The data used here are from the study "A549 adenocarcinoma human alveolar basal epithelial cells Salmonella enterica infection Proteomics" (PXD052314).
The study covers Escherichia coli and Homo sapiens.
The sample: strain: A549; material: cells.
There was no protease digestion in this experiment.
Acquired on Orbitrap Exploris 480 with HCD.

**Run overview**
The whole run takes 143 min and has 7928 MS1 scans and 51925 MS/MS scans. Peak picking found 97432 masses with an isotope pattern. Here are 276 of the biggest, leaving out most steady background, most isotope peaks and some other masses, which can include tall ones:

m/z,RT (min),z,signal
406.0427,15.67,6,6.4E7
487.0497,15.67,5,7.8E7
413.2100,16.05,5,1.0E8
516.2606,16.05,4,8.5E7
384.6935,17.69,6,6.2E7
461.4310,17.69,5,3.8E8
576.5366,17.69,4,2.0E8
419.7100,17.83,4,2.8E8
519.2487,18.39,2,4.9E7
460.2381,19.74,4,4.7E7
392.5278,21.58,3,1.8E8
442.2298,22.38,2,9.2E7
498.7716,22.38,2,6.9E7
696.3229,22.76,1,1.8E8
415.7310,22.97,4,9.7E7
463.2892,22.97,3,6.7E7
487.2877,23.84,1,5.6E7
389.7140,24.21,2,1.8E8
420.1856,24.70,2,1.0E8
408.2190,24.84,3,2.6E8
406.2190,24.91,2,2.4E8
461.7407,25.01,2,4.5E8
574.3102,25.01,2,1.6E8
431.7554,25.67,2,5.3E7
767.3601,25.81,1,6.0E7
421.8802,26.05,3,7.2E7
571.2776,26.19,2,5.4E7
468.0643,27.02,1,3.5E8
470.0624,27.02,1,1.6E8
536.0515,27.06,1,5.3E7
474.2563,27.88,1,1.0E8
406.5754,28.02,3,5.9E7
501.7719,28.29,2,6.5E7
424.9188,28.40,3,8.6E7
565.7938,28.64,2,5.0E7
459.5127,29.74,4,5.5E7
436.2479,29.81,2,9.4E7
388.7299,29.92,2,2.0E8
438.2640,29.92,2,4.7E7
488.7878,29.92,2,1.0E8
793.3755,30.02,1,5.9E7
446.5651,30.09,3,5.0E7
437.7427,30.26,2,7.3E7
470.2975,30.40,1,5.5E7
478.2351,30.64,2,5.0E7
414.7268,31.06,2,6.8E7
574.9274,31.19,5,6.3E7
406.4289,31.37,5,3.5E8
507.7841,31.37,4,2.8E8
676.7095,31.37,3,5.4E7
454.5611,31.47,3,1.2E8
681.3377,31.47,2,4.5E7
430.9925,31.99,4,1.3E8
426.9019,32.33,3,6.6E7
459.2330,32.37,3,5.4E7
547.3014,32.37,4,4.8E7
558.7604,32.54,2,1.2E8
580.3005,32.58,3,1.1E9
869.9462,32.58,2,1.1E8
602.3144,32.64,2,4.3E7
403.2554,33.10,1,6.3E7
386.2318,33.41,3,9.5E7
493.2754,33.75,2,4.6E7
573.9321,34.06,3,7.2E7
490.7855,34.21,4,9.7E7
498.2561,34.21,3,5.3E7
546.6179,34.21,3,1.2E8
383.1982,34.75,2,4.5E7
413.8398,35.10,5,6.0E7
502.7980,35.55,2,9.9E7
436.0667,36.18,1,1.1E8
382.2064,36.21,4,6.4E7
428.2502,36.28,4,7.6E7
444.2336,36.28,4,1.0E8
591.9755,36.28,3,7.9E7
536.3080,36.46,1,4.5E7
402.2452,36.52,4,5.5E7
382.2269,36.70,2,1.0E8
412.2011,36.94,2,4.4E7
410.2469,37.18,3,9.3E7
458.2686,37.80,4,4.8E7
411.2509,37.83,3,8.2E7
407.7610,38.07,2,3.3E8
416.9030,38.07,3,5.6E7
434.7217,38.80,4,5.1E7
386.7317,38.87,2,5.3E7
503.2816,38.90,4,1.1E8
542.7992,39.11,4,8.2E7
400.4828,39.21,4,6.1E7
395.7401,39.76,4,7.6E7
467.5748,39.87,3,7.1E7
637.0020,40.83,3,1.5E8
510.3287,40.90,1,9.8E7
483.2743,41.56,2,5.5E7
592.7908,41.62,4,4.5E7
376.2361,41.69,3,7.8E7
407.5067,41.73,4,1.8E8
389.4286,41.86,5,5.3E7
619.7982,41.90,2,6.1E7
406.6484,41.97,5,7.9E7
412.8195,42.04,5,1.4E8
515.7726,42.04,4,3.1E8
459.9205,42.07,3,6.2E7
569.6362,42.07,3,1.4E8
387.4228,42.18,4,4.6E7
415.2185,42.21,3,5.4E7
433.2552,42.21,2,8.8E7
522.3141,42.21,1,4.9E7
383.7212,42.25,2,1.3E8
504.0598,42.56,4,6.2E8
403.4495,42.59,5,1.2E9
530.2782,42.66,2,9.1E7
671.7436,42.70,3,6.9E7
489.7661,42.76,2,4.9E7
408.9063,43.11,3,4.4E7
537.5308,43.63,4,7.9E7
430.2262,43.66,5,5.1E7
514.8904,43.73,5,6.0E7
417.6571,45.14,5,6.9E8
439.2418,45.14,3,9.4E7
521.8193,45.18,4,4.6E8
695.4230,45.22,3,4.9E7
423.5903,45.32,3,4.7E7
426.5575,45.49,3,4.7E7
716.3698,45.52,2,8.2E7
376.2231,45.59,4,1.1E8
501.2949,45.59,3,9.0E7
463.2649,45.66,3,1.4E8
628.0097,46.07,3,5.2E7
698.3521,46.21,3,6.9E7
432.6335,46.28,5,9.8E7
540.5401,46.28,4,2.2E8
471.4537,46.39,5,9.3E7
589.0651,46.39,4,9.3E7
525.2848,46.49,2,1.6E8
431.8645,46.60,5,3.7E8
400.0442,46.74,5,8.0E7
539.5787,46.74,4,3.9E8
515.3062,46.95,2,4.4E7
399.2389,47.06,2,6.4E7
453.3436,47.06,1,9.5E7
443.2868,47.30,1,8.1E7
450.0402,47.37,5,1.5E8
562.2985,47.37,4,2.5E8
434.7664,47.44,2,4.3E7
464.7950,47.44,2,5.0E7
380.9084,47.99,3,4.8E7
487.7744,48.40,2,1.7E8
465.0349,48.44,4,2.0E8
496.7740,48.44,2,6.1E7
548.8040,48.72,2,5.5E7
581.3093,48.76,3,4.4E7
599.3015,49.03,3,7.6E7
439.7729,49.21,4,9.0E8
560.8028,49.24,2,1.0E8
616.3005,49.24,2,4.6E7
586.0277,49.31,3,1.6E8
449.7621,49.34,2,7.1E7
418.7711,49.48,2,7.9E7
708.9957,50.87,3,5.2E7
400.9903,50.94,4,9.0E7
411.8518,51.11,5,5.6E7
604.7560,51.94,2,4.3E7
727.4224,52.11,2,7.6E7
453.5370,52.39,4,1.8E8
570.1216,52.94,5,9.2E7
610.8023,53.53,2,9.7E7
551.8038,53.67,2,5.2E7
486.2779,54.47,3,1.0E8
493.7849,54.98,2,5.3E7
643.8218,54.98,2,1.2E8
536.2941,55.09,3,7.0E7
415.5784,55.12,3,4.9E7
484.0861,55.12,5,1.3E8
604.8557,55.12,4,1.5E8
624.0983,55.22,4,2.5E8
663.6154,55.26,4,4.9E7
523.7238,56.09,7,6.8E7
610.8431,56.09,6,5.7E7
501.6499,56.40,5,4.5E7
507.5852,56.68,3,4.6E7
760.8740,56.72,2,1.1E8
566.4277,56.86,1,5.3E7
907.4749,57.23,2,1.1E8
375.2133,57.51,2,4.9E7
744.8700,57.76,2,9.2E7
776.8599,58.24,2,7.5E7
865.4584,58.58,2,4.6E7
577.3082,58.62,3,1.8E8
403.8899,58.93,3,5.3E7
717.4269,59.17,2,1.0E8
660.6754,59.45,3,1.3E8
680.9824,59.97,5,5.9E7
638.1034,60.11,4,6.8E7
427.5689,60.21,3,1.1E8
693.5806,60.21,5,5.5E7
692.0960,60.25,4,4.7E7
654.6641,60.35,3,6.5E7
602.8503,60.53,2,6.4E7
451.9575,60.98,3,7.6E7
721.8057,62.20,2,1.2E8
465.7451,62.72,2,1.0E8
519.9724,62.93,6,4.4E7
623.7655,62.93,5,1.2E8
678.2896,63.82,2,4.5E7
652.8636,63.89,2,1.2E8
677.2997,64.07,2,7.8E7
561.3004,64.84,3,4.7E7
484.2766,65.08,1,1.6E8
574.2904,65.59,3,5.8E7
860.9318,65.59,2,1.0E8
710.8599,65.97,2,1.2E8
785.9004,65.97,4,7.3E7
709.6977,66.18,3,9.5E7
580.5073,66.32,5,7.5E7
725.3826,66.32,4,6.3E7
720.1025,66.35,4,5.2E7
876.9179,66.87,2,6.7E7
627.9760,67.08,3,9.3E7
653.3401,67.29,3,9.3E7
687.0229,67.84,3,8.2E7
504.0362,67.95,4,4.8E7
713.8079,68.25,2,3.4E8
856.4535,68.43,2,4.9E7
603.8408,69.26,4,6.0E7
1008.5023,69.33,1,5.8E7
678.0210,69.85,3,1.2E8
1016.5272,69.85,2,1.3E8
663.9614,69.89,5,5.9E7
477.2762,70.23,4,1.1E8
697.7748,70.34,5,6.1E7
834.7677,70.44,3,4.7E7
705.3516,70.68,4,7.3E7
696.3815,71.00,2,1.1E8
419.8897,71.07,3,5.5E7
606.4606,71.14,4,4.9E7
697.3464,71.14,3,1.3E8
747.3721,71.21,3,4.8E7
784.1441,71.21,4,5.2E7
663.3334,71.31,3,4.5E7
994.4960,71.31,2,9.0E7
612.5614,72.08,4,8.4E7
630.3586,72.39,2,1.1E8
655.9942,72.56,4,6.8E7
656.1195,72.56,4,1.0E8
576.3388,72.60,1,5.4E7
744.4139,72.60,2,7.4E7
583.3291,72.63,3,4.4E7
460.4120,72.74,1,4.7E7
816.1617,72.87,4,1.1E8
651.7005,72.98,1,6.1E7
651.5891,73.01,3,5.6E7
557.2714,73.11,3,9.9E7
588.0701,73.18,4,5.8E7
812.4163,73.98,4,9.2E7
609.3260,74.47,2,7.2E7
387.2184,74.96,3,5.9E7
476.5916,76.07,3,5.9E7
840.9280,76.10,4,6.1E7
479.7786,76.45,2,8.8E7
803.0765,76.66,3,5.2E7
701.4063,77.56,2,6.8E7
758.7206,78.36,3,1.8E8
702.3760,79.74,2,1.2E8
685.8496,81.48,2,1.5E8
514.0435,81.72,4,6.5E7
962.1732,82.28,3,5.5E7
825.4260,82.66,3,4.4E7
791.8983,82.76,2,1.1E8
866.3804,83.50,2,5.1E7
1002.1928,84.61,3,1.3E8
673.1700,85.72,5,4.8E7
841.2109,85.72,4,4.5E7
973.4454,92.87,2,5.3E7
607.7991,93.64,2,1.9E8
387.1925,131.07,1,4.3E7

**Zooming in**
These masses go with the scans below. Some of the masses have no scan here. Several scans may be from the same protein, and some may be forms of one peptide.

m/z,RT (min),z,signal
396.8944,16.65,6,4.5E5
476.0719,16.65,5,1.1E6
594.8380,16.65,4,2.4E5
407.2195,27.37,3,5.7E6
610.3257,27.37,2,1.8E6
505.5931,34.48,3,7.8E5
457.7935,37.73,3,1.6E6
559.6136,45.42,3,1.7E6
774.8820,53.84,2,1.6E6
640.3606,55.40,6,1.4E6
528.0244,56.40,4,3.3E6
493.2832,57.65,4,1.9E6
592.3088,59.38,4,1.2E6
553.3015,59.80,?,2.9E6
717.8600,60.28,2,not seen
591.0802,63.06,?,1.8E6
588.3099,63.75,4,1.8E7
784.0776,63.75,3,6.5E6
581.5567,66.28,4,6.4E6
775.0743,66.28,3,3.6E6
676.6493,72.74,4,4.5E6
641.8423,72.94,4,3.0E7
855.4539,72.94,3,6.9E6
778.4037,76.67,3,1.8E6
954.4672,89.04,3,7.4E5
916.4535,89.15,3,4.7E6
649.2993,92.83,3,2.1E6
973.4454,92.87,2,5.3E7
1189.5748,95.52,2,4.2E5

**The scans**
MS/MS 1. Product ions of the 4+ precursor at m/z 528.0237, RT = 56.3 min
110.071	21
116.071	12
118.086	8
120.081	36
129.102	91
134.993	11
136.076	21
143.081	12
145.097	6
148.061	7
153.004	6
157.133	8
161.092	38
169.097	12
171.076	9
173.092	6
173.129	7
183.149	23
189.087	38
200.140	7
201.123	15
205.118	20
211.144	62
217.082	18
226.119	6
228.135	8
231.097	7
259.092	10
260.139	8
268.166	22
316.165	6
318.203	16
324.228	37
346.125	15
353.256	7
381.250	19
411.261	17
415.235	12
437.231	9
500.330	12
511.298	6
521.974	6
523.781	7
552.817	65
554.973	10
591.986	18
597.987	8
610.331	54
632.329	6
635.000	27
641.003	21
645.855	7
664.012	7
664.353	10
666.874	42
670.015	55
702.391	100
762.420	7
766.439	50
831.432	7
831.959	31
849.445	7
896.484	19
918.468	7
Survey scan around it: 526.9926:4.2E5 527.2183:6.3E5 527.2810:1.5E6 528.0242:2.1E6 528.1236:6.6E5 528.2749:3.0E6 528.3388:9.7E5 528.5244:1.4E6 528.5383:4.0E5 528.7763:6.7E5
Identified fragments: 552.817 [y9^2+] | 610.331 [y10^2+ +D] | 666.874 [y11^2+ +I] | 702.391 [y12^2+ +A] | 766.439 [y13^2+ +K] | 511.298 [y13^3+] | 831.959 [y14^2+ +M] | 554.973 [y14^3+] | 896.484 [y15^2+ +E] | 597.987 [y15^3+] | 641.003 [y16^3+ +E] | 670.015 [y17^3+ +S] | 189.087 [b2 +TS] | 171.076 [b2-H2O] | 161.092 [a2] | 200.140 [int KA] | 217.082 [int SE] | 228.135 [int LN] | 231.097 [int EE-CO] | 259.092 [int EE] | 346.125 [int SEE] | 136.076 [imm Y]
Ranking:
1) TSEEMKAIDGLNRNVRYL | 99%
From: Aldo-keto reductase family 1 member C1 (AKR1C1, Q04828) (or a close relative)

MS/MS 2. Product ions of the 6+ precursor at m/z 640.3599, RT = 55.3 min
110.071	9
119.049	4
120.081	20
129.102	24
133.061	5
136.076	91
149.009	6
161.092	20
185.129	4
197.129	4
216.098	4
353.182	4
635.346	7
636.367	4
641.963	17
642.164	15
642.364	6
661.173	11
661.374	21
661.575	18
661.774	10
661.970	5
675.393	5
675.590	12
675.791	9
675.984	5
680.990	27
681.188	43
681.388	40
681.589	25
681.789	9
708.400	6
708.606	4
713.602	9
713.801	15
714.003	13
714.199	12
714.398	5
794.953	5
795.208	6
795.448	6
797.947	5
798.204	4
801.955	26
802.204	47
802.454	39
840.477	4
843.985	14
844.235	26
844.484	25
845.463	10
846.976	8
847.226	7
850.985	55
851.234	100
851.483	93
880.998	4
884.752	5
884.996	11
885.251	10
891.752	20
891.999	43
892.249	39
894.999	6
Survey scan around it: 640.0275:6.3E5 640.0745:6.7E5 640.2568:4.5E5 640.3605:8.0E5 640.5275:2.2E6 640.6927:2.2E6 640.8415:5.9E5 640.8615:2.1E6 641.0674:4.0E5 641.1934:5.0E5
Identified fragments: nothing assigned
Ranking: unknown

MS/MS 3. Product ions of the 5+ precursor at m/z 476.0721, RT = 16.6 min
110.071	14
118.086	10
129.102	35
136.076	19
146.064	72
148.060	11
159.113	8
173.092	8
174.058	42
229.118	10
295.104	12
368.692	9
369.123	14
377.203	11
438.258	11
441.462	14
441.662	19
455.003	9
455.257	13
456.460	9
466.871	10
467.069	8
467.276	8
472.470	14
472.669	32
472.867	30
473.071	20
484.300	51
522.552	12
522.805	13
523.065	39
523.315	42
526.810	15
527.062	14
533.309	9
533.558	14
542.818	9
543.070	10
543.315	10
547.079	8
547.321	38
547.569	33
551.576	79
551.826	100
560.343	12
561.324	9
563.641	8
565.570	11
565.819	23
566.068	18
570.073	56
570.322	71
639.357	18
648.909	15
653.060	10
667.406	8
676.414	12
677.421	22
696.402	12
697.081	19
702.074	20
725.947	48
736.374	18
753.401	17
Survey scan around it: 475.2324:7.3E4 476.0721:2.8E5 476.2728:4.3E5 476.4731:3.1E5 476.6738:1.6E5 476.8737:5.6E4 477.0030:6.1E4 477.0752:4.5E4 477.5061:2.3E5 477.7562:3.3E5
Identified fragments: 118.086 [y1 +V] | 560.343 [y5] | 648.909 [y12^2+] | 677.421 [y13^2+ +G] | 725.947 [y14^2+ +P] | 484.300 [y14^3+] | 697.081 [y20^3+] | 441.462 [y21^5+ +N] | 174.058 [b1 +[+42.0106]-M] | 563.641 [b16^3+] | 229.118 [y2-H2O] | 543.315 [y5-NH3] | 146.064 [a1] | 472.470 [p-H2O^5+] | 472.669 [p-NH3^5+] | 441.662 [y21^5+ isotope] | 472.867 [p-NH3^5+ isotope] | 473.071 [p-NH3^5+ 2nd isotope]
Ranking:
1) [+42.0106]-MNGKRPAEPGPARVGKKGKKEV | 90%
From: Prolyl 3-hydroxylase OGFOD1 (OGFOD1, Q8N543)

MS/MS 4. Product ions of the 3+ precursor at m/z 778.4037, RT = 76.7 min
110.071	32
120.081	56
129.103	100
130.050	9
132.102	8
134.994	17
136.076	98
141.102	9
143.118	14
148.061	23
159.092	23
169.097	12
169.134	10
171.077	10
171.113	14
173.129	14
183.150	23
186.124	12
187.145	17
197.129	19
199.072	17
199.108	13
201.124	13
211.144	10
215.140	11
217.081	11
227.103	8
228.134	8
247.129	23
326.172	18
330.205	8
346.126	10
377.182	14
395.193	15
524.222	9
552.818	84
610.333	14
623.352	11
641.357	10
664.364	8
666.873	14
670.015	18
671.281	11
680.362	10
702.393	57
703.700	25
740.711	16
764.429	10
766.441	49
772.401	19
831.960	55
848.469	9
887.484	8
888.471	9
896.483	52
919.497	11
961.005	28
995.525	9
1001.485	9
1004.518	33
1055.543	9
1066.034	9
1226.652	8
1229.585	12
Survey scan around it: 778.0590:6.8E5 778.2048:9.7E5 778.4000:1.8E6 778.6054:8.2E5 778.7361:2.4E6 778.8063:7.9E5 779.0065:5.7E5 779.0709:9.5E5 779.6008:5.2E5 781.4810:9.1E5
Relative to scan 1, the neutral mass is about 224.12 Da heavier. Shared peaks include that scan's y9^2+, y10^2+, y11^2+, y12^2+, y13^2+, y14^2+, y15^2+ and y17^3+.
Identified fragments: 132.102 [y1 +L] | 552.818 [y9^2+] | 610.333 [y10^2+ +D] | 666.873 [y11^2+ +I] | 702.393 [y12^2+ +A] | 766.441 [y13^2+ +K] | 831.960 [y14^2+ +M] | 896.483 [y15^2+ +E] | 961.005 [y16^2+ +E] | 1004.518 [y17^2+ +S] | 670.015 [y17^3+] | 703.700 [y18^3+ +T] | 326.172 [b3 +[-17.0265]-QLT] | 1229.585 [b11] | 887.484 [y15-H2O^2+] | 395.193 [b4-H2O] | 197.129 [a2] | 772.401 [p-H2O^3+] | 143.118 [int GL-CO] | 171.113 [int GL] | 187.145 [int LT-CO] | 199.072 [int SE-H2O] | 215.140 [int LT] | 217.081 [int SE] | 228.134 [int LN] | 346.126 [int SEE] | 136.076 [imm Y]
Ranking:
1) [-17.0265]-QLTSEEMKAIDGLNRNVRYL | 99%
From: Aldo-keto reductase family 1 member C1 (AKR1C1, Q04828) (or a close relative)

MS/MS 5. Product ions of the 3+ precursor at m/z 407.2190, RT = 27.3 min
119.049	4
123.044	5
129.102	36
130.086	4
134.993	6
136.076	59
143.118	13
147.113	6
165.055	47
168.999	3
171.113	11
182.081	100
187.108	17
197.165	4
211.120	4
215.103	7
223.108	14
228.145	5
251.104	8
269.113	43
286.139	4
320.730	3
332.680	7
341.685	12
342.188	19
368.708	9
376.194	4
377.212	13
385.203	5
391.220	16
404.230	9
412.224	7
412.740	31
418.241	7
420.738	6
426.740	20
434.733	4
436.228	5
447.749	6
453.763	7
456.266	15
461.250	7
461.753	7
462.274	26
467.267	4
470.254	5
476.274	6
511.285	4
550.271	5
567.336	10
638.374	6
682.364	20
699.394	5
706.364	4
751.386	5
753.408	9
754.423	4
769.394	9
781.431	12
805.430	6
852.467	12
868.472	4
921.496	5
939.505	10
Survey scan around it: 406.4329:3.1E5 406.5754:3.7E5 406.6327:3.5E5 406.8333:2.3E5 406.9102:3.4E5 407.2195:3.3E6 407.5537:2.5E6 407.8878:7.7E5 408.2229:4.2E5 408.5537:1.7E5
Identified fragments: 182.081 [y1 +Y] | 269.113 [y2 +S] | 228.145 [b2 +AR] | 342.188 [b3 +N] | 567.336 [b5 +PK] | 682.364 [b6 +D] | 341.685 [b6^2+] | 781.431 [b7 +V] | 391.220 [b7^2+] | 852.467 [b8 +A] | 426.740 [b8^2+] | 476.274 [b9^2+ +V] | 251.104 [y2-H2O] | 211.120 [b2-NH3] | 332.680 [b6-H2O^2+] | 467.267 [b9-H2O^2+] | 143.118 [int VA-CO] | 171.113 [int VA] | 187.108 [int VS] | 215.103 [int DV] | 286.139 [int DVA] | 511.285 [int PKDVA] | 136.076 [imm Y]
Ranking:
1) ARNPKDVAVSY | 90%
From: Sulfotransferase 1A3 (SULT1A3, P0DMM9)

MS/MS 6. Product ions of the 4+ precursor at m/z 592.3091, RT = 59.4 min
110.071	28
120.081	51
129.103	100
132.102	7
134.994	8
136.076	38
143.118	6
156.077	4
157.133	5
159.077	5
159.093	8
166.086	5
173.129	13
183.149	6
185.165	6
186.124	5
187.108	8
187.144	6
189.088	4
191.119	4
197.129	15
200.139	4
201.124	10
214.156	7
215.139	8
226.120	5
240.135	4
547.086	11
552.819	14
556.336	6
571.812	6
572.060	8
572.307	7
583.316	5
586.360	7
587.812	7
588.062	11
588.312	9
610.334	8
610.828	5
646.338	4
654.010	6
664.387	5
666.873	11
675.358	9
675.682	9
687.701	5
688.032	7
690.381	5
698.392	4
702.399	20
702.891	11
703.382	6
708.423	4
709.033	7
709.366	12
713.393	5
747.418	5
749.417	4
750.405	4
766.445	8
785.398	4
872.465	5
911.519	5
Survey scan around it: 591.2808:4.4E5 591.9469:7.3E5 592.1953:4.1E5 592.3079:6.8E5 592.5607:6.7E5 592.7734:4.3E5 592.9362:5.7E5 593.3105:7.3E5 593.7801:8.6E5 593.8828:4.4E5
Against scan 4, the neutral mass is about 33.02 Da heavier. Recurring here: that scan's y1, y9^2+, y10^2+, y11^2+, y12^2+ and y13^2+.
Identified fragments: 132.102 [y1 +L] | 664.387 [y5] | 552.819 [y9^2+] | 610.334 [y10^2+ +D] | 666.873 [y11^2+ +I] | 702.399 [y12^2+ +A] | 766.445 [y13^2+ +K] | 646.338 [y16^3+ +EEM[+15.9949]] | 675.358 [y17^3+ +S] | 709.033 [y18^3+ +T] | 214.156 [a2] | 587.812 [p-H2O^4+] | 588.062 [p-NH3^4+] | 136.076 [imm Y] | 588.312 [p-NH3^4+ isotope] | 709.366 [y18^3+ isotope]
Ranking:
1) QLTSEEM[+15.9949]KAIDGLNRNVRYL | 99%
From: Aldo-keto reductase family 1 member C1 (AKR1C1, Q04828) (or a close relative)

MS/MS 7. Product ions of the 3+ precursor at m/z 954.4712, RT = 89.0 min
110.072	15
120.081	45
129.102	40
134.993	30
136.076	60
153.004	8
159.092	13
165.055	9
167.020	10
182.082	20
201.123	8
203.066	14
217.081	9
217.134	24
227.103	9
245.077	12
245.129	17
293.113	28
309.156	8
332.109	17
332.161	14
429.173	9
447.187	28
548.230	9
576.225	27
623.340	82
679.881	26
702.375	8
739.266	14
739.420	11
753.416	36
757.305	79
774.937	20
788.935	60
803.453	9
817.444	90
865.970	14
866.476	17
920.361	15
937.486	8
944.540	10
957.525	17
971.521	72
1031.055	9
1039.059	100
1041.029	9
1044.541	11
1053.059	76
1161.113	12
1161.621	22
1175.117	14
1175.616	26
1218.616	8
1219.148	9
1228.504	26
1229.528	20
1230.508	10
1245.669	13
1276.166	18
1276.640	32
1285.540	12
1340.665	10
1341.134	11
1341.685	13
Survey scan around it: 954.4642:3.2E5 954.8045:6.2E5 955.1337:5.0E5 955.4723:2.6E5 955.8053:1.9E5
Identified fragments: 182.082 [y1 +Y] | 757.305 [y6] | 920.361 [y7 +Y] | 1285.540 [y11] | 1245.669 [b10] | 623.340 [b10^2+] | 679.881 [b11^2+ +I] | 753.416 [b12^2+ +F] | 788.935 [b13^2+ +A] | 817.444 [b14^2+ +G] | 865.970 [b15^2+ +P] | 971.521 [b17^2+ +PN] | 1053.059 [b18^2+ +Y] | 1175.117 [b20^2+ +PF] | 1340.665 [b23^2+ +SDE] | 293.113 [y2-H2O] | 1044.541 [b18-NH3^2+] | 203.066 [int SD] | 217.081 [int DE-CO] | 217.134 [int PF-CO] | 245.077 [int DE] | 245.129 [int PF] | 309.156 [int PPN] | 332.109 [int SDE] | 332.161 [int PFS] | 447.187 [int PFSD] | 120.081 [imm F] | 136.076 [imm Y] | 866.476 [b15^2+ isotope] | 1175.616 [b20^2+ isotope]
Ranking:
1) NRNVRYLTLDIFAGPPNYPFSDEY | 90%
From: Aldo-keto reductase family 1 member C1 (AKR1C1, Q04828) (or a close relative)

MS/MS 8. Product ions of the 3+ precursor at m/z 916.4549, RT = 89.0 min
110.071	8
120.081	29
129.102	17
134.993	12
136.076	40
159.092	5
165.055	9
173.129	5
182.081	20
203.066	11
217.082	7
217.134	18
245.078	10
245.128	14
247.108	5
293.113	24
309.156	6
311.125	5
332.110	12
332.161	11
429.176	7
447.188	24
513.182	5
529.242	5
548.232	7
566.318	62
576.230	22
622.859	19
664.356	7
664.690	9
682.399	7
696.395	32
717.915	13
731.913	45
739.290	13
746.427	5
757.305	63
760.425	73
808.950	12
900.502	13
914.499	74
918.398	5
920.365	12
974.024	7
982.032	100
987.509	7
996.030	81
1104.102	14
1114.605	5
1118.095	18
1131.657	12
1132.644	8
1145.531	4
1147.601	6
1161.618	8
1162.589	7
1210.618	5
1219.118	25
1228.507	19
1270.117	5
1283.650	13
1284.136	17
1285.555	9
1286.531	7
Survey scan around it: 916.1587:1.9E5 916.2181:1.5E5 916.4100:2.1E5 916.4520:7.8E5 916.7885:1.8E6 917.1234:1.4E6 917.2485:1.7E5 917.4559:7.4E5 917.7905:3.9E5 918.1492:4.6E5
Relative to scan 7, this peptide measures about 114.05 Da lighter. Shared peaks include scan 7's y1, y6 and y7. Shifted by that mass, divided by the ion's charge: that scan's b10^2+ to 566.318 (b9^2+ here), b11^2+ to 622.859 (b10^2+ here), b12^2+ to 696.395 (b11^2+ here), b13^2+ to 731.913 (b12^2+ here), b14^2+ to 760.425 (b13^2+ here).
Identified fragments: 182.081 [y1 +Y] | 311.125 [y2 +E] | 513.182 [y4 +SD] | 757.305 [y6 +PF] | 920.365 [y7 +Y] | 1228.507 [y10 +PPN] | 566.318 [b9^2+] | 622.859 [b10^2+ +I] | 696.395 [b11^2+ +F] | 731.913 [b12^2+ +A] | 760.425 [b13^2+ +G] | 808.950 [b14^2+ +P] | 914.499 [b16^2+ +PN] | 996.030 [b17^2+ +Y] | 1118.095 [b19^2+ +PF] | 1161.618 [b20^2+ +S] | 1219.118 [b21^2+ +D] | 1283.650 [b22^2+ +E] | 293.113 [y2-H2O] | 739.290 [y6-H2O] | 1114.605 [b9-NH3] | 987.509 [b17-NH3^2+] | 1210.618 [b21-NH3^2+] | 203.066 [int SD] | 217.082 [int DE-CO] | 217.134 [int PF-CO] | 245.078 [int DE] | 245.128 [int PF] | 309.156 [int PPN] | 332.110 [int SDE] | 332.161 [int PFS] | 447.188 [int PFSD] | 576.230 [int PFSDE] | 120.081 [imm F] | 136.076 [imm Y]
Ranking:
1) RNVRYLTLDIFAGPPNYPFSDEY | 99%
From: Aldo-keto reductase family 1 member C1 (AKR1C1, Q04828) (or a close relative)

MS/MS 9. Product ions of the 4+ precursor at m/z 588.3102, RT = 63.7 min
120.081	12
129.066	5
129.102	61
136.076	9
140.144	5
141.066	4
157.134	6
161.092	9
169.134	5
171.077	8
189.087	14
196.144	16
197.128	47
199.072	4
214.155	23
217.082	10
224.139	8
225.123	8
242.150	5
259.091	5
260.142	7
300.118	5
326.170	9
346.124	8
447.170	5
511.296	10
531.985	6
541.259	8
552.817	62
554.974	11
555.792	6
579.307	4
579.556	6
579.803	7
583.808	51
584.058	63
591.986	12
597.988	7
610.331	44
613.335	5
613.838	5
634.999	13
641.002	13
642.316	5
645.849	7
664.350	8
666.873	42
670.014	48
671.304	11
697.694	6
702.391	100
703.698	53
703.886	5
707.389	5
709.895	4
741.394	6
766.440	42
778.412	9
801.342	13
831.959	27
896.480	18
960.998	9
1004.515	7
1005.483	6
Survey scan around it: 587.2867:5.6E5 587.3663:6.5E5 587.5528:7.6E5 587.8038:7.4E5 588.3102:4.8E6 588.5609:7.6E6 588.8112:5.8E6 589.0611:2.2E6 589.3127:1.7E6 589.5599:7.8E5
Against scan 6, the neutral mass is about 16.00 Da lighter. The peaks in common include that scan's y9^2+, y10^2+, y11^2+, y12^2+ and y13^2+. Moved by the same mass, divided by the ion's charge: that scan's y16^3+ to 641.002, y17^3+ to 670.014, y18^3+ to 703.698.
Identified fragments: 552.817 [y9^2+] | 610.331 [y10^2+ +D] | 666.873 [y11^2+ +I] | 702.391 [y12^2+ +A] | 766.440 [y13^2+ +K] | 511.296 [y13^3+] | 831.959 [y14^2+ +M] | 554.974 [y14^3+] | 896.480 [y15^2+ +E] | 597.988 [y15^3+] | 960.998 [y16^2+ +E] | 641.002 [y16^3+] | 1004.515 [y17^2+ +S] | 670.014 [y17^3+] | 703.698 [y18^3+ +T] | 741.394 [y19^3+ +L] | 242.150 [b2 +QL] | 224.139 [b2-H2O] | 225.123 [b2-NH3] | 326.170 [b3-NH3] | 541.259 [b5-H2O] | 801.342 [b7-H2O] | 214.155 [a2] | 583.808 [p-H2O^4+] | 584.058 [p-NH3^4+] | 161.092 [int TS-CO] | 171.077 [int TS-H2O] | 189.087 [int TS] | 199.072 [int SE-H2O] | 217.082 [int SE] | 259.091 [int EE] | 260.142 [int MK] | 346.124 [int SEE] | 447.170 [int TSEE] | 136.076 [imm Y]
Ranking:
1) QLTSEEMKAIDGLNRNVRYL | 99%
From: Aldo-keto reductase family 1 member C1 (AKR1C1, Q04828) (or a close relative)

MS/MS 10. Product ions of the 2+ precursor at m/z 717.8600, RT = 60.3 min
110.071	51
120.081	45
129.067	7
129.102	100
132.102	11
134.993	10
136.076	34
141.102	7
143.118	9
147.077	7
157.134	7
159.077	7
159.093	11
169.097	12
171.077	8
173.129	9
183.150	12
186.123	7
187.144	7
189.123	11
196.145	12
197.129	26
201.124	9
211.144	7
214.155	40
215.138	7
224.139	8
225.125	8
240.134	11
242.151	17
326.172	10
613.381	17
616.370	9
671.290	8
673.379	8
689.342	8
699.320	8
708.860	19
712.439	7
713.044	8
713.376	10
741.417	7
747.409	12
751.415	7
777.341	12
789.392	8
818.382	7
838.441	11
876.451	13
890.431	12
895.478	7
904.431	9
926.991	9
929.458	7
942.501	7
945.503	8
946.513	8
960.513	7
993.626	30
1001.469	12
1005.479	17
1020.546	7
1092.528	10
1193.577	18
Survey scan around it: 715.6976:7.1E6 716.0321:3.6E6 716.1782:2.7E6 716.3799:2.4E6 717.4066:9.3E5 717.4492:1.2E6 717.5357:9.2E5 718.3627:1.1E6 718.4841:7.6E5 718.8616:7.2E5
Identified fragments: 132.102 [y1 +L] | 189.123 [y2 +G] | 616.370 [y6] | 747.409 [y7 +M] | 876.451 [y8 +E] | 1092.528 [y10 +SE] | 1193.577 [y11 +T] | 242.151 [b2 +QL] | 224.139 [b2-H2O] | 225.125 [b2-NH3] | 326.172 [b3-NH3] | 671.290 [b6-NH3] | 1001.469 [b9-NH3] | 214.155 [a2] | 708.860 [p-H2O^2+]
Ranking:
1) QLTSEEMKAIDGL | 99%
From: Aldo-keto reductase family 1 member C1 (AKR1C1, Q04828) (or a close relative)

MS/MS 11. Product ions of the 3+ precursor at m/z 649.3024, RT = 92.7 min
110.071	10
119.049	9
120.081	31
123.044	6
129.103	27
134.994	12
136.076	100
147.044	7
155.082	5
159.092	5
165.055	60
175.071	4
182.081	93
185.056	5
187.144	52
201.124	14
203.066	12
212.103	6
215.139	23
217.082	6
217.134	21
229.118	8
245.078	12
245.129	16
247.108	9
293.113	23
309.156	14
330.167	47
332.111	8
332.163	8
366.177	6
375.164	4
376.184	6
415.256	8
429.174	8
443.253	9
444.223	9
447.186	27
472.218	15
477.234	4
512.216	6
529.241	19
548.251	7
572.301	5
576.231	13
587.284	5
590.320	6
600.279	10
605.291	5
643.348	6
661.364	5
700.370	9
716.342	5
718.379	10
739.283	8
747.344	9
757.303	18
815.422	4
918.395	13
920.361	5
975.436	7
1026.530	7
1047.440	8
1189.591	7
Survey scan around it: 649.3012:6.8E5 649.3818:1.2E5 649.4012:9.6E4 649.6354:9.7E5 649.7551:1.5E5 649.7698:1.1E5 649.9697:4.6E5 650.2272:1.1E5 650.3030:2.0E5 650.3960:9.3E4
Compared with scan 8, this peptide measures about 801.46 Da lighter. Recurring here: that scan's y1, y6 and y7.
Identified fragments: 182.081 [y1 +Y] | 757.303 [y6] | 920.361 [y7 +Y] | 215.139 [b2 +TL] | 330.167 [b3 +D] | 443.253 [b4 +I] | 590.320 [b5 +F] | 661.364 [b6 +A] | 718.379 [b7 +G] | 815.422 [b8 +P] | 1026.530 [b10 +PN] | 1189.591 [b11 +Y] | 293.113 [y2-H2O] | 643.348 [b6-H2O] | 700.370 [b7-H2O] | 187.144 [a2] | 415.256 [a4] | 155.082 [int GP] | 175.071 [int SD-CO] | 185.056 [int SD-H2O] | 201.124 [int LD-CO] | 203.066 [int SD] | 212.103 [int PN] | 217.082 [int DE-CO] | 217.134 [int PF-CO] | 229.118 [int LD] | 245.078 [int DE] | 245.129 [int PF] | 309.156 [int PPN] | 332.111 [int SDE] | 332.163 [int PFS] | 366.177 [int GPPN] | 375.164 [int PNY] | 376.184 [int DIF] | 447.186 [int PFSD] | 472.218 [int PPNY] | 576.231 [int PFSDE] | 716.342 [int PPNYPF] | 120.081 [imm F] | 136.076 [imm Y]
Ranking:
1) TLDIFAGPPNYPFSDEY | 99%
From: Aldo-keto reductase family 1 member C1 (AKR1C1, Q04828) (or a close relative)

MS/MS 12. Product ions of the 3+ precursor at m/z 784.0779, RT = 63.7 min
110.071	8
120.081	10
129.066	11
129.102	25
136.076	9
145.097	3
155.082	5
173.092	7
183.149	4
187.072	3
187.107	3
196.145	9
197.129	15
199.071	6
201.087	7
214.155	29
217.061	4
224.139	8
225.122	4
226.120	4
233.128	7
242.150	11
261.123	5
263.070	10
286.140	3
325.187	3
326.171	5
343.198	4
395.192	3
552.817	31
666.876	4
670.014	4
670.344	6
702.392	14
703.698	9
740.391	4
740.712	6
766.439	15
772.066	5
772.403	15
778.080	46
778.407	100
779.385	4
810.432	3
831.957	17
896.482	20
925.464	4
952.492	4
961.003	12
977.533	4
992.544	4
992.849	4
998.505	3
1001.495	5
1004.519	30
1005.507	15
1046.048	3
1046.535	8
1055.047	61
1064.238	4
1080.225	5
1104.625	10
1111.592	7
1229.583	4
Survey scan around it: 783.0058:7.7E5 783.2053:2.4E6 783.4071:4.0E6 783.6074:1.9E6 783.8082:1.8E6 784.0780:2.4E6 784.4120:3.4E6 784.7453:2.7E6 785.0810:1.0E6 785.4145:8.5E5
Same neutral mass as scan 9, at another charge and at about the same time. The peaks in common include scan 9's y12^2+, y13^2+, y14^2+, y15^2+, y16^2+, y17^2+, y17^3+ and y18^3+.
Identified fragments: 1104.625 [y9] | 552.817 [y9^2+] | 666.876 [y11^2+ +ID] | 702.392 [y12^2+ +A] | 766.439 [y13^2+ +K] | 831.957 [y14^2+ +M] | 896.482 [y15^2+ +E] | 961.003 [y16^2+ +E] | 1004.519 [y17^2+ +S] | 670.014 [y17^3+] | 1055.047 [y18^2+ +T] | 703.698 [y18^3+] | 1111.592 [y19^2+ +L] | 242.150 [b2 +QL] | 343.198 [b3 +T] | 952.492 [y16-NH3^2+] | 1046.535 [y18-NH3^2+] | 224.139 [b2-H2O] | 225.122 [b2-NH3] | 325.187 [b3-H2O] | 326.171 [b3-NH3] | 1229.583 [b11-NH3] | 214.155 [a2] | 778.080 [p-H2O^3+] | 778.407 [p-NH3^3+] | 286.140 [int IDG] | 136.076 [imm Y] | 670.344 [y17^3+ isotope]
Ranking:
1) QLTSEEMKAIDGLNRNVRYL | 99%
From: Aldo-keto reductase family 1 member C1 (AKR1C1, Q04828) (or a close relative)

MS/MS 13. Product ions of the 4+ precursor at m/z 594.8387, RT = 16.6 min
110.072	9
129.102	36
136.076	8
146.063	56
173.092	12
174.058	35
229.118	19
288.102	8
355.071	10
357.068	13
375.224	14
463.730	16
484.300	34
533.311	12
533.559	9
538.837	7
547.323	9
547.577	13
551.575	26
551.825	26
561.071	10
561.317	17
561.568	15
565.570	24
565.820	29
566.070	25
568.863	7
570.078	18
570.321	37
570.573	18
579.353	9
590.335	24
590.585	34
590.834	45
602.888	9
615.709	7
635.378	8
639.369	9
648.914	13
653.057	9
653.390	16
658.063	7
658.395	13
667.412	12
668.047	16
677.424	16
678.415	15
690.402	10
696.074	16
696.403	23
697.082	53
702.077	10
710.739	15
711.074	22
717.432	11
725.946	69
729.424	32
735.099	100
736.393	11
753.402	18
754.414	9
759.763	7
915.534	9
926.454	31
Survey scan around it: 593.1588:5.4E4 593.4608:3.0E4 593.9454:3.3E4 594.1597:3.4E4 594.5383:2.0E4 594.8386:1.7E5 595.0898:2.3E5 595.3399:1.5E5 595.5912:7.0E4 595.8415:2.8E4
The same neutral mass as scan 3, in a different charge state and at about the same time. Shared peaks include scan 3's b1, y12^2+, y13^2+, y14^2+, y14^3+ and y20^3+.
Identified fragments: 375.224 [y3 +KEV] | 648.914 [y12^2+] | 677.424 [y13^2+ +G] | 725.946 [y14^2+ +P] | 484.300 [y14^3+] | 635.378 [y18^3+] | 697.082 [y20^3+ +GK] | 735.099 [y21^3+ +N] | 551.575 [y21^4+] | 174.058 [b1 +[+42.0106]-M] | 288.102 [b2 +N] | 926.454 [b8] | 463.730 [b8^2+] | 668.047 [b19^3+] | 710.739 [b20^3+ +K] | 229.118 [y2-H2O] | 717.432 [y14-NH3^2+] | 146.063 [a1] | 590.335 [p-H2O^4+] | 590.585 [p-NH3^4+] | 551.825 [y21^4+ isotope] | 590.834 [p-NH3^4+ isotope] | 711.074 [b20^3+ isotope]
Ranking:
1) [+42.0106]-MNGKRPAEPGPARVGKKGKKEV | 90%
From: Prolyl 3-hydroxylase OGFOD1 (OGFOD1, Q8N543)

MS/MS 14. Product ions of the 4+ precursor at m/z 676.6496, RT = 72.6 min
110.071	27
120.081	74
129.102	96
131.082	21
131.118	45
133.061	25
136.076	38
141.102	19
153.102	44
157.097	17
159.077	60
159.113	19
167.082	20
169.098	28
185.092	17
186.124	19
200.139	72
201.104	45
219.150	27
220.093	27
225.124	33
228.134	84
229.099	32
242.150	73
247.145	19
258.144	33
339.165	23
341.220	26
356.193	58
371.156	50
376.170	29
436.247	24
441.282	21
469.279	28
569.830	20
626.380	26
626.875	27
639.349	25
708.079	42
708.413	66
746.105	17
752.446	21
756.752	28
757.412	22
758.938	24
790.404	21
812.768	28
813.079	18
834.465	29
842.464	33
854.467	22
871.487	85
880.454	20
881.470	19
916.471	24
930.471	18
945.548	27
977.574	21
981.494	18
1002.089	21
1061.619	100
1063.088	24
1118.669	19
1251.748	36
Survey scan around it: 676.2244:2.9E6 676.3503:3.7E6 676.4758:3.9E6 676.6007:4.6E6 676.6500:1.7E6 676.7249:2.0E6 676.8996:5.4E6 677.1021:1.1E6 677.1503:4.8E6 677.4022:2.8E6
Identified fragments: nothing assigned
Ranking: unassigned

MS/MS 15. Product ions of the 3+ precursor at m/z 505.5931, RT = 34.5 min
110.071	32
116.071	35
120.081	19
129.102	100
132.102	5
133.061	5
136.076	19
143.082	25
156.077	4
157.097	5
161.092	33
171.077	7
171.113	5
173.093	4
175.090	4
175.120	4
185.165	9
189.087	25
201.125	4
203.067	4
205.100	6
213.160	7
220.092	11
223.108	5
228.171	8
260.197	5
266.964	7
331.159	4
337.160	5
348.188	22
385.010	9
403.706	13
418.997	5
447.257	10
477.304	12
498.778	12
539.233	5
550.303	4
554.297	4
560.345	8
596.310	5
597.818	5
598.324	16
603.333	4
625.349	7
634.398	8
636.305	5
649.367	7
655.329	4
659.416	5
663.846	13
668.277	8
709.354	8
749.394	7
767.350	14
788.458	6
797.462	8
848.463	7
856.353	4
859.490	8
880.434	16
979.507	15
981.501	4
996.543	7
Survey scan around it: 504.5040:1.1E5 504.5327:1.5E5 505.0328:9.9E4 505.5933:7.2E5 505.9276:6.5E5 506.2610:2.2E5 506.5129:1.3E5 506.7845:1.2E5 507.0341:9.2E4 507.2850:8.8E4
Identified fragments: 133.061 [y1 +N] | 220.092 [y2 +S] | 348.188 [y3 +K] | 447.257 [y4 +V] | 560.345 [y5 +L] | 659.416 [y6 +V] | 788.458 [y7 +E] | 859.490 [y8 +A] | 996.543 [y9 +H] | 498.778 [y9^2+] | 598.324 [y11^2+ +AQ] | 663.846 [y12^2+ +M] | 189.087 [b2 +ST] | 856.353 [b8] | 203.067 [y2-NH3] | 331.159 [y3-NH3] | 554.297 [y10-NH3^2+] | 655.329 [y12-NH3^2+] | 171.077 [b2-H2O] | 161.092 [a2] | 337.160 [int AQH] | 110.071 [imm H]
Ranking:
1) STMAQHAEVLVKSN | 99%
From: Histone-arginine methyltransferase CARM1 (CARM1, Q86X55)

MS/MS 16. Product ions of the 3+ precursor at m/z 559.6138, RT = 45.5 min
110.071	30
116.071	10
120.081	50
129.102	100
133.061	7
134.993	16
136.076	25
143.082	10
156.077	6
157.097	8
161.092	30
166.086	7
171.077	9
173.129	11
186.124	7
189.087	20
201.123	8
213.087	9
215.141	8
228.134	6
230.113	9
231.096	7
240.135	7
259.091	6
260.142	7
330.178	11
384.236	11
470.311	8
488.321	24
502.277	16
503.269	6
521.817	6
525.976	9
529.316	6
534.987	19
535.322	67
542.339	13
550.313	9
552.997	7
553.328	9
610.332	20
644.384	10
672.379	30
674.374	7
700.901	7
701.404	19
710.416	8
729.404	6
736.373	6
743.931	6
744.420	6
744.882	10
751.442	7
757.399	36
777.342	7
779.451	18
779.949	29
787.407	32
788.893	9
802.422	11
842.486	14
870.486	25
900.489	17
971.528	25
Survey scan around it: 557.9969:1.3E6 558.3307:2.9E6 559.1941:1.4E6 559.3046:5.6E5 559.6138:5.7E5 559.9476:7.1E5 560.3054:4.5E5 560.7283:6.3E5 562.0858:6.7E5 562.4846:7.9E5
Identified fragments: 502.277 [y4] | 672.379 [y6 +GL] | 787.407 [y7 +D] | 900.489 [y8 +I] | 971.528 [y9 +A] | 550.313 [y10^2+ +K] | 744.882 [y13^2+ +EEM] | 189.087 [b2 +TS] | 777.342 [b7] | 736.373 [y13-NH3^2+] | 171.077 [b2-H2O] | 161.092 [a2] | 384.236 [int LNR]
Ranking:
1) TSEEMKAIDGLNRNV | 99%
From: Aldo-keto reductase family 1 member C1 (AKR1C1, Q04828) (or a close relative)

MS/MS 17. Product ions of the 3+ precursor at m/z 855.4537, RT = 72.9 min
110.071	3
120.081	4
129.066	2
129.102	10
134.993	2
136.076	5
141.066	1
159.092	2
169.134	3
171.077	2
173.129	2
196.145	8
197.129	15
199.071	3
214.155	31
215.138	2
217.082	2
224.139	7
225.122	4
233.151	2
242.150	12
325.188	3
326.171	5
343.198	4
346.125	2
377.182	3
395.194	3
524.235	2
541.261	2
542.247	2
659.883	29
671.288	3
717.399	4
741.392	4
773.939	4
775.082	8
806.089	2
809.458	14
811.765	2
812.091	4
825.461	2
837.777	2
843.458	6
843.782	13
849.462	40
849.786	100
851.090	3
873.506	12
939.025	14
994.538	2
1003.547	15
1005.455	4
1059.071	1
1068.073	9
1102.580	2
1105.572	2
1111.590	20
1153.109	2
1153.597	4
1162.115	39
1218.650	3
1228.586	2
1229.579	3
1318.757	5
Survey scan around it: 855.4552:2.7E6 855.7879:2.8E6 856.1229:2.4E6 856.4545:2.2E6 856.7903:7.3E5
Against scan 12, the neutral mass is about 214.13 Da heavier. Recurring here: that scan's b2 and b3. Moved by the same mass, divided by the ion's charge: scan 12's y9 to 1318.757 (y11 here), y9^2+ to 659.883 (y11^2+ here), y11^2+ to 773.939 (y13^2+ here), y12^2+ to 809.458 (y14^2+ here), y13^2+ to 873.506 (y15^2+ here).
Identified fragments: 233.151 [y2 +TL] | 1318.757 [y11] | 659.883 [y11^2+] | 717.399 [y12^2+ +D] | 773.939 [y13^2+ +I] | 809.458 [y14^2+ +A] | 873.506 [y15^2+ +K] | 939.025 [y16^2+ +M] | 1003.547 [y17^2+ +E] | 1068.073 [y18^2+ +E] | 1111.590 [y19^2+ +S] | 741.392 [y19^3+] | 1162.115 [y20^2+ +T] | 1218.650 [y21^2+ +L] | 242.150 [b2 +QL] | 343.198 [b3 +T] | 215.138 [y2-H2O] | 994.538 [y17-H2O^2+] | 1059.071 [y18-H2O^2+] | 1102.580 [y19-H2O^2+] | 1153.109 [y20-H2O^2+] | 1153.597 [y20-NH3^2+] | 224.139 [b2-H2O] | 225.122 [b2-NH3] | 325.188 [b3-H2O] | 326.171 [b3-NH3] | 541.261 [b5-H2O] | 542.247 [b5-NH3] | 671.288 [b6-NH3] | 1228.586 [b11-H2O] | 1229.579 [b11-NH3] | 214.155 [a2] | 849.786 [p-NH3^3+] | 199.071 [int SE-H2O] | 217.082 [int SE] | 346.125 [int SEE] | 136.076 [imm Y]
Ranking:
1) QLTSEEMKAIDGLNRNVRYLTL | 99%
From: Aldo-keto reductase family 1 member C1 (AKR1C1, Q04828) (or a close relative)

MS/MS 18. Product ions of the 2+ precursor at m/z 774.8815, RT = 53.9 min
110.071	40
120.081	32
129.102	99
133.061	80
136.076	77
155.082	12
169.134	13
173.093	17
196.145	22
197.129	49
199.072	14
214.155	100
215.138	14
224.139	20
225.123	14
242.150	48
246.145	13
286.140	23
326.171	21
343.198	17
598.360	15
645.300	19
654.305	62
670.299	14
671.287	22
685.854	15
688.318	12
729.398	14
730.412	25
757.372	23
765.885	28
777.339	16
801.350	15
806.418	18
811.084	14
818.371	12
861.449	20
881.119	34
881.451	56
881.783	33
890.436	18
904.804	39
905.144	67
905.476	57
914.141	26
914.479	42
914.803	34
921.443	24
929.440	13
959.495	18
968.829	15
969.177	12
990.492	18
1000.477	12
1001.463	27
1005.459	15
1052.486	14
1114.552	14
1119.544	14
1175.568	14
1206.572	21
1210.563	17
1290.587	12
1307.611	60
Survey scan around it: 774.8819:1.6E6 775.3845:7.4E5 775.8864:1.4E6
Compared with scan 10, this peptide measures about 114.04 Da heavier. Recurring here: scan 10's b2. Shifted by that mass: that scan's y1 to 246.145 (y2 here), y6 to 730.412 (y7 here), y7 to 861.449 (y8 here), y8 to 990.492 (y9 here), y10 to 1206.572 (y11 here).
Identified fragments: 133.061 [y1 +N] | 246.145 [y2 +L] | 730.412 [y7] | 861.449 [y8 +M] | 990.492 [y9 +E] | 1119.544 [y10 +E] | 1206.572 [y11 +S] | 1307.611 [y12 +T] | 654.305 [y12^2+] | 242.150 [b2 +QL] | 343.198 [b3 +T] | 688.318 [b6 +SEE] | 286.140 [y3-NH3] | 1290.587 [y12-NH3] | 645.300 [y12-H2O^2+] | 224.139 [b2-H2O] | 225.123 [b2-NH3] | 326.171 [b3-NH3] | 670.299 [b6-H2O] | 671.287 [b6-NH3] | 801.350 [b7-H2O] | 929.440 [b8-H2O] | 1000.477 [b9-H2O] | 1001.463 [b9-NH3] | 1114.552 [b10-NH3] | 214.155 [a2] | 765.885 [p-H2O^2+] | 197.129 [int LT-H2O] | 215.138 [int LT]
Ranking:
1) QLTSEEMKAIDGLN | 99%
From: Aldo-keto reductase family 1 member C1 (AKR1C1, Q04828) (or a close relative)

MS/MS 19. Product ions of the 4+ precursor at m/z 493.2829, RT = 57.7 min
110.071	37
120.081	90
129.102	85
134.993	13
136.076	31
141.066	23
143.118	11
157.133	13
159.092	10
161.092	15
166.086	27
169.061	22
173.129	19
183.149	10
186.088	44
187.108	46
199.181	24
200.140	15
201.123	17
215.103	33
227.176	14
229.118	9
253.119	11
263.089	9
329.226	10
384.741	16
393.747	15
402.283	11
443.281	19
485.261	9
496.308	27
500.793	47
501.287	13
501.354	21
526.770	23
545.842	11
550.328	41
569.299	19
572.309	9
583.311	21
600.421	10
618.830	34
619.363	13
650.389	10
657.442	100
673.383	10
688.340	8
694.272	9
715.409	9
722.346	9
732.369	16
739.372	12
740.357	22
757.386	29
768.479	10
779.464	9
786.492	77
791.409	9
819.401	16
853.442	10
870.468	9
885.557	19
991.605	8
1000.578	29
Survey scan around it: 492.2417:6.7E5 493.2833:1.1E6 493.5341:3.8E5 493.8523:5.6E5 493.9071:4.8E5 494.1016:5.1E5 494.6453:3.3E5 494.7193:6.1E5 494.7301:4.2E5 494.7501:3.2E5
Identified fragments: nothing assigned
Ranking: no reliable match

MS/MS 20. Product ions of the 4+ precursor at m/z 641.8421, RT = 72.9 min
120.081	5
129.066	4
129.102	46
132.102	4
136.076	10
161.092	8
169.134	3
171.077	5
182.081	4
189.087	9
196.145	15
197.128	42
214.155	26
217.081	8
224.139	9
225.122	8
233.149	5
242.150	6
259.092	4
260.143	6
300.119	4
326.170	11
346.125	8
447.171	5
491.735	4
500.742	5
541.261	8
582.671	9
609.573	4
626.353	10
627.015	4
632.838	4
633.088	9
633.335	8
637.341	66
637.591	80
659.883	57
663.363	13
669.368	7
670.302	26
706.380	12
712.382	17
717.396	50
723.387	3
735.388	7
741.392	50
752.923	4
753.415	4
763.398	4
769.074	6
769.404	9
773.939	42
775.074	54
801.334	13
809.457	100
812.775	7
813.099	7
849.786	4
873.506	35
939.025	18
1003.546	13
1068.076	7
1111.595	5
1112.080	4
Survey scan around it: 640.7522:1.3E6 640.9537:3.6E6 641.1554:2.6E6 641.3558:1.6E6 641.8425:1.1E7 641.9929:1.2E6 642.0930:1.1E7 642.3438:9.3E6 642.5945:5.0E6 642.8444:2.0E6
Same neutral mass as scan 17, at another charge and at about the same time. Shared peaks include that scan's y12^2+, y13^2+, y14^2+, y15^2+, y16^2+, y17^2+, y18^2+ and y19^3+.
Identified fragments: 132.102 [y1 +L] | 233.149 [y2 +T] | 659.883 [y11^2+] | 717.396 [y12^2+ +D] | 773.939 [y13^2+ +I] | 809.457 [y14^2+ +A] | 873.506 [y15^2+ +K] | 582.671 [y15^3+] | 939.025 [y16^2+ +M] | 626.353 [y16^3+] | 1003.546 [y17^2+ +E] | 669.368 [y17^3+] | 1068.076 [y18^2+ +E] | 712.382 [y18^3+] | 741.392 [y19^3+ +S] | 775.074 [y20^3+ +T] | 812.775 [y21^3+ +L] | 242.150 [b2 +QL] | 224.139 [b2-H2O] | 225.122 [b2-NH3] | 326.170 [b3-NH3] | 541.261 [b5-H2O] | 670.302 [b6-H2O] | 500.742 [b9-H2O^2+] | 214.155 [a2] | 637.341 [p-H2O^4+] | 637.591 [p-NH3^4+] | 161.092 [int TS-CO] | 171.077 [int TS-H2O] | 189.087 [int TS] | 217.081 [int SE] | 259.092 [int EE] | 260.143 [int MK] | 346.125 [int SEE] | 447.171 [int TSEE] | 136.076 [imm Y]
Ranking:
1) QLTSEEMKAIDGLNRNVRYLTL | 99%
From: Aldo-keto reductase family 1 member C1 (AKR1C1, Q04828) (or a close relative)

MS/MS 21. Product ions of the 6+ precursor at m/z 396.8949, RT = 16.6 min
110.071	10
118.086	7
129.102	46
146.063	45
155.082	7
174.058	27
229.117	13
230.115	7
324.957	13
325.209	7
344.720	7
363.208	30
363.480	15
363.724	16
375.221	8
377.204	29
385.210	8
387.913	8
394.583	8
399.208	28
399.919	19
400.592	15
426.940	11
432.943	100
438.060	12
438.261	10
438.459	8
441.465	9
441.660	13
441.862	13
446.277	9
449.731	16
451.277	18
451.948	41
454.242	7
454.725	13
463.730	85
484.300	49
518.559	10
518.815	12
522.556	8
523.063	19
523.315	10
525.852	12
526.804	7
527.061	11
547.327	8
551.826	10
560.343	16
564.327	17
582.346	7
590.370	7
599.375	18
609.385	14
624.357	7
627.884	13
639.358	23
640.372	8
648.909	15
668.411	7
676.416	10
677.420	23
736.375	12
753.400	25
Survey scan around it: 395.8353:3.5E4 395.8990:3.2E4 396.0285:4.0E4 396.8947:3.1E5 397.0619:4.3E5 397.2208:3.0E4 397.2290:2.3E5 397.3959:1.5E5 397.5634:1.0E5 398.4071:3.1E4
Same neutral mass as scan 13, in a different charge state and at about the same time. Shared peaks include scan 13's b1, b8^2+, y3, y12^2+, y13^2+ and y14^3+.
Identified fragments: 118.086 [y1 +V] | 375.221 [y3 +KE] | 560.343 [y5 +GK] | 344.720 [y6^2+ +K] | 400.592 [y11^3+] | 648.909 [y12^2+ +P] | 432.943 [y12^3+] | 677.420 [y13^2+ +G] | 451.948 [y13^3+] | 484.300 [y14^3+ +P] | 174.058 [b1 +[+42.0106]-M] | 399.208 [b7^2+] | 463.730 [b8^2+ +E] | 229.117 [y2-H2O] | 668.411 [y13-H2O^2+] | 454.725 [b8-H2O^2+] | 146.063 [a1] | 155.082 [int PG] | 454.242 [int RPAE] | 609.385 [int PARVGK]
Ranking:
1) [+42.0106]-MNGKRPAEPGPARVGKKGKKEV | 90%
From: Prolyl 3-hydroxylase OGFOD1 (OGFOD1, Q8N543)

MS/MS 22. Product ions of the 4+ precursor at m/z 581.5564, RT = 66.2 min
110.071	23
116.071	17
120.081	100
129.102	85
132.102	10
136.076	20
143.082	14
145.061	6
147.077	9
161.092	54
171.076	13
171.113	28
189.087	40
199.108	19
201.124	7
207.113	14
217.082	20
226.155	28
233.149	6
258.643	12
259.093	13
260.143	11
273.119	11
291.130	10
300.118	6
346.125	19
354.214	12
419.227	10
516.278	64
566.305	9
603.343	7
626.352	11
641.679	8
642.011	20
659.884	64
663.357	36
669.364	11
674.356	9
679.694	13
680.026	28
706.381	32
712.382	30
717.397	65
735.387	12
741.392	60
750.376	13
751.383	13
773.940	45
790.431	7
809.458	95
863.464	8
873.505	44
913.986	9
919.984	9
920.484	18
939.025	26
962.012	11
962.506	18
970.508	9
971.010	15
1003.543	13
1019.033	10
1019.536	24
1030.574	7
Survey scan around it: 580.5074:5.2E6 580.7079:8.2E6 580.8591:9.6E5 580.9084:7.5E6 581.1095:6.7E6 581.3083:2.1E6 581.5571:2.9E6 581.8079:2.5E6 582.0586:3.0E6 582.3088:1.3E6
Relative to scan 1, the neutral mass is about 214.13 Da heavier. Shared peaks include that scan's b2. Moved by the same mass, divided by the ion's charge: scan 1's y9^2+ to 659.884 (y11^2+ here), y10^2+ to 717.397 (y12^2+ here), y11^2+ to 773.940 (y13^2+ here), y12^2+ to 809.458 (y14^2+ here), y13^2+ to 873.505 (y15^2+ here).
Identified fragments: 132.102 [y1 +L] | 233.149 [y2 +T] | 659.884 [y11^2+] | 717.397 [y12^2+ +D] | 773.940 [y13^2+ +I] | 809.458 [y14^2+ +A] | 873.505 [y15^2+ +K] | 939.025 [y16^2+ +M] | 626.352 [y16^3+] | 1003.543 [y17^2+ +E] | 669.364 [y17^3+] | 712.382 [y18^3+ +E] | 741.392 [y19^3+ +S] | 189.087 [b2 +TS] | 171.076 [b2-H2O] | 300.118 [b3-H2O] | 161.092 [a2] | 171.113 [int GL] | 217.082 [int SE] | 259.093 [int EE] | 260.143 [int MK] | 346.125 [int SEE] | 136.076 [imm Y]
Ranking:
1) TSEEMKAIDGLNRNVRYLTL | 99%
From: Aldo-keto reductase family 1 member C1 (AKR1C1, Q04828) (or a close relative)

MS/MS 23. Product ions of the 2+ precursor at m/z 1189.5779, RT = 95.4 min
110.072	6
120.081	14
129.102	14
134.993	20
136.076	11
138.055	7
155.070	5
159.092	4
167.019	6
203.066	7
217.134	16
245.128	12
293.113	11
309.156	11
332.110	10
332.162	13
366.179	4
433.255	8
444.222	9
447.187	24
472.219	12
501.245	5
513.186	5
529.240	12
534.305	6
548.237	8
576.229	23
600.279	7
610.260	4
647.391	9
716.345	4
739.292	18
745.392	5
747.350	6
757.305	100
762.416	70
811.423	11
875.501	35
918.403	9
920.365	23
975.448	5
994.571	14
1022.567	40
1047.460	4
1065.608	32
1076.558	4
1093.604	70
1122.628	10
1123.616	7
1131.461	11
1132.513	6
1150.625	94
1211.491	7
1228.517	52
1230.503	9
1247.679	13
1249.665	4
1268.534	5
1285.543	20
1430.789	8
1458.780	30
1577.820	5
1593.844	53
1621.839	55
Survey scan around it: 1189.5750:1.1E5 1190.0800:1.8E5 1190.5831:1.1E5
Against scan 8, this peptide measures about 369.20 Da lighter. The peaks in common include that scan's y4, y6, y7 and y10. Moved by the same mass, divided by the ion's charge: scan 8's b17^2+ to 811.423 (b14^2+ here).
Identified fragments: 513.186 [y4] | 757.305 [y6 +PF] | 920.365 [y7 +Y] | 1131.461 [y9 +PN] | 1228.517 [y10 +P] | 1285.543 [y11 +G] | 433.255 [b3 +RYL] | 534.305 [b4 +T] | 647.391 [b5 +L] | 762.416 [b6 +D] | 875.501 [b7 +I] | 1022.567 [b8 +F] | 1093.604 [b9 +A] | 1150.625 [b10 +G] | 1247.679 [b11 +P] | 1458.780 [b13 +PN] | 1621.839 [b14 +Y] | 811.423 [b14^2+] | 293.113 [y2-H2O] | 739.292 [y6-H2O] | 1211.491 [y10-NH3] | 745.392 [b6-NH3] | 994.571 [a8] | 1065.608 [a9] | 1122.628 [a10] | 1430.789 [a13] | 1593.844 [a14] | 203.066 [int SD] | 217.134 [int PF-CO] | 245.128 [int PF] | 309.156 [int PPN] | 332.110 [int SDE] | 332.162 [int PFS] | 366.179 [int GPPN] | 447.187 [int PFSD] | 472.219 [int PPNY] | 576.229 [int PFSDE] | 716.345 [int PPNYPF] | 120.081 [imm F] | 136.076 [imm Y]
Ranking:
1) RYLTLDIFAGPPNYPFSDEY | 90%
From: Aldo-keto reductase family 1 member C1 (AKR1C1, Q04828) (or a close relative)

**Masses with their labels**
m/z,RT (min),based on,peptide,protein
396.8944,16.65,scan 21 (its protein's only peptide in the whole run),[+42.0106]-MNGKRPAEPGPARVGKKGKKEV,OGFOD1 (rests on one peptide)
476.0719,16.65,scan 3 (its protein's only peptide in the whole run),[+42.0106]-MNGKRPAEPGPARVGKKGKKEV,OGFOD1 (rests on one peptide)
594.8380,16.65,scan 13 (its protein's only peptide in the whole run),[+42.0106]-MNGKRPAEPGPARVGKKGKKEV,OGFOD1 (rests on one peptide)
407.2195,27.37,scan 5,ARNPKDVAVSY,SULT1A3
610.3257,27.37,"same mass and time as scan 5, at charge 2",ARNPKDVAVSY,SULT1A3
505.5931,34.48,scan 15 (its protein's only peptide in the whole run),STMAQHAEVLVKSN,CARM1 (rests on one peptide)
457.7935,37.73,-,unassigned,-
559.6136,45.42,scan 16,TSEEMKAIDGLNRNV,AKR1C1 (or a close relative)
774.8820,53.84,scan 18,QLTSEEMKAIDGLN,AKR1C1 (or a close relative)
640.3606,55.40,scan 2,unassigned,-
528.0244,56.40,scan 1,TSEEMKAIDGLNRNVRYL,AKR1C1 (or a close relative)
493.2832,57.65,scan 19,unassigned,-
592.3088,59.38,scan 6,QLTSEEM[+15.9949]KAIDGLNRNVRYL,AKR1C1 (or a close relative)
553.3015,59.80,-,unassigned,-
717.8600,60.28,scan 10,QLTSEEMKAIDGL,AKR1C1 (or a close relative)
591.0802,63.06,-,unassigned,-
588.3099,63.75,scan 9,QLTSEEMKAIDGLNRNVRYL,AKR1C1 (or a close relative)
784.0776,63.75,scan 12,QLTSEEMKAIDGLNRNVRYL,AKR1C1 (or a close relative)
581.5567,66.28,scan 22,TSEEMKAIDGLNRNVRYLTL,AKR1C1 (or a close relative)
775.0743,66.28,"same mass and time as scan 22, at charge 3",TSEEMKAIDGLNRNVRYLTL,AKR1C1 (or a close relative)
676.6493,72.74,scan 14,unassigned,-
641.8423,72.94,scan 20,QLTSEEMKAIDGLNRNVRYLTL,AKR1C1 (or a close relative)
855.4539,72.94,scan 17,QLTSEEMKAIDGLNRNVRYLTL,AKR1C1 (or a close relative)
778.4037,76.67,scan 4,[-17.0265]-QLTSEEMKAIDGLNRNVRYL,AKR1C1 (or a close relative)
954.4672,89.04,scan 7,NRNVRYLTLDIFAGPPNYPFSDEY,AKR1C1 (or a close relative)
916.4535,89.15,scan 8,RNVRYLTLDIFAGPPNYPFSDEY,AKR1C1 (or a close relative)
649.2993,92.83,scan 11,TLDIFAGPPNYPFSDEY,AKR1C1 (or a close relative)
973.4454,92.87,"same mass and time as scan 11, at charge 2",TLDIFAGPPNYPFSDEY,AKR1C1 (or a close relative)
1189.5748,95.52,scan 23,RYLTLDIFAGPPNYPFSDEY,AKR1C1 (or a close relative)

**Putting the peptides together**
- Scans 1, 4, 6, 7, 8, 9, 10, 11, 12, 16, 17, 18, 20, 22 and 23: 11 peptides of Aldo-keto reductase family 1 member C1 (AKR1C1, Q04828). These scans cover residues 287-323 of its 323 residues. Each could also come from a close relative.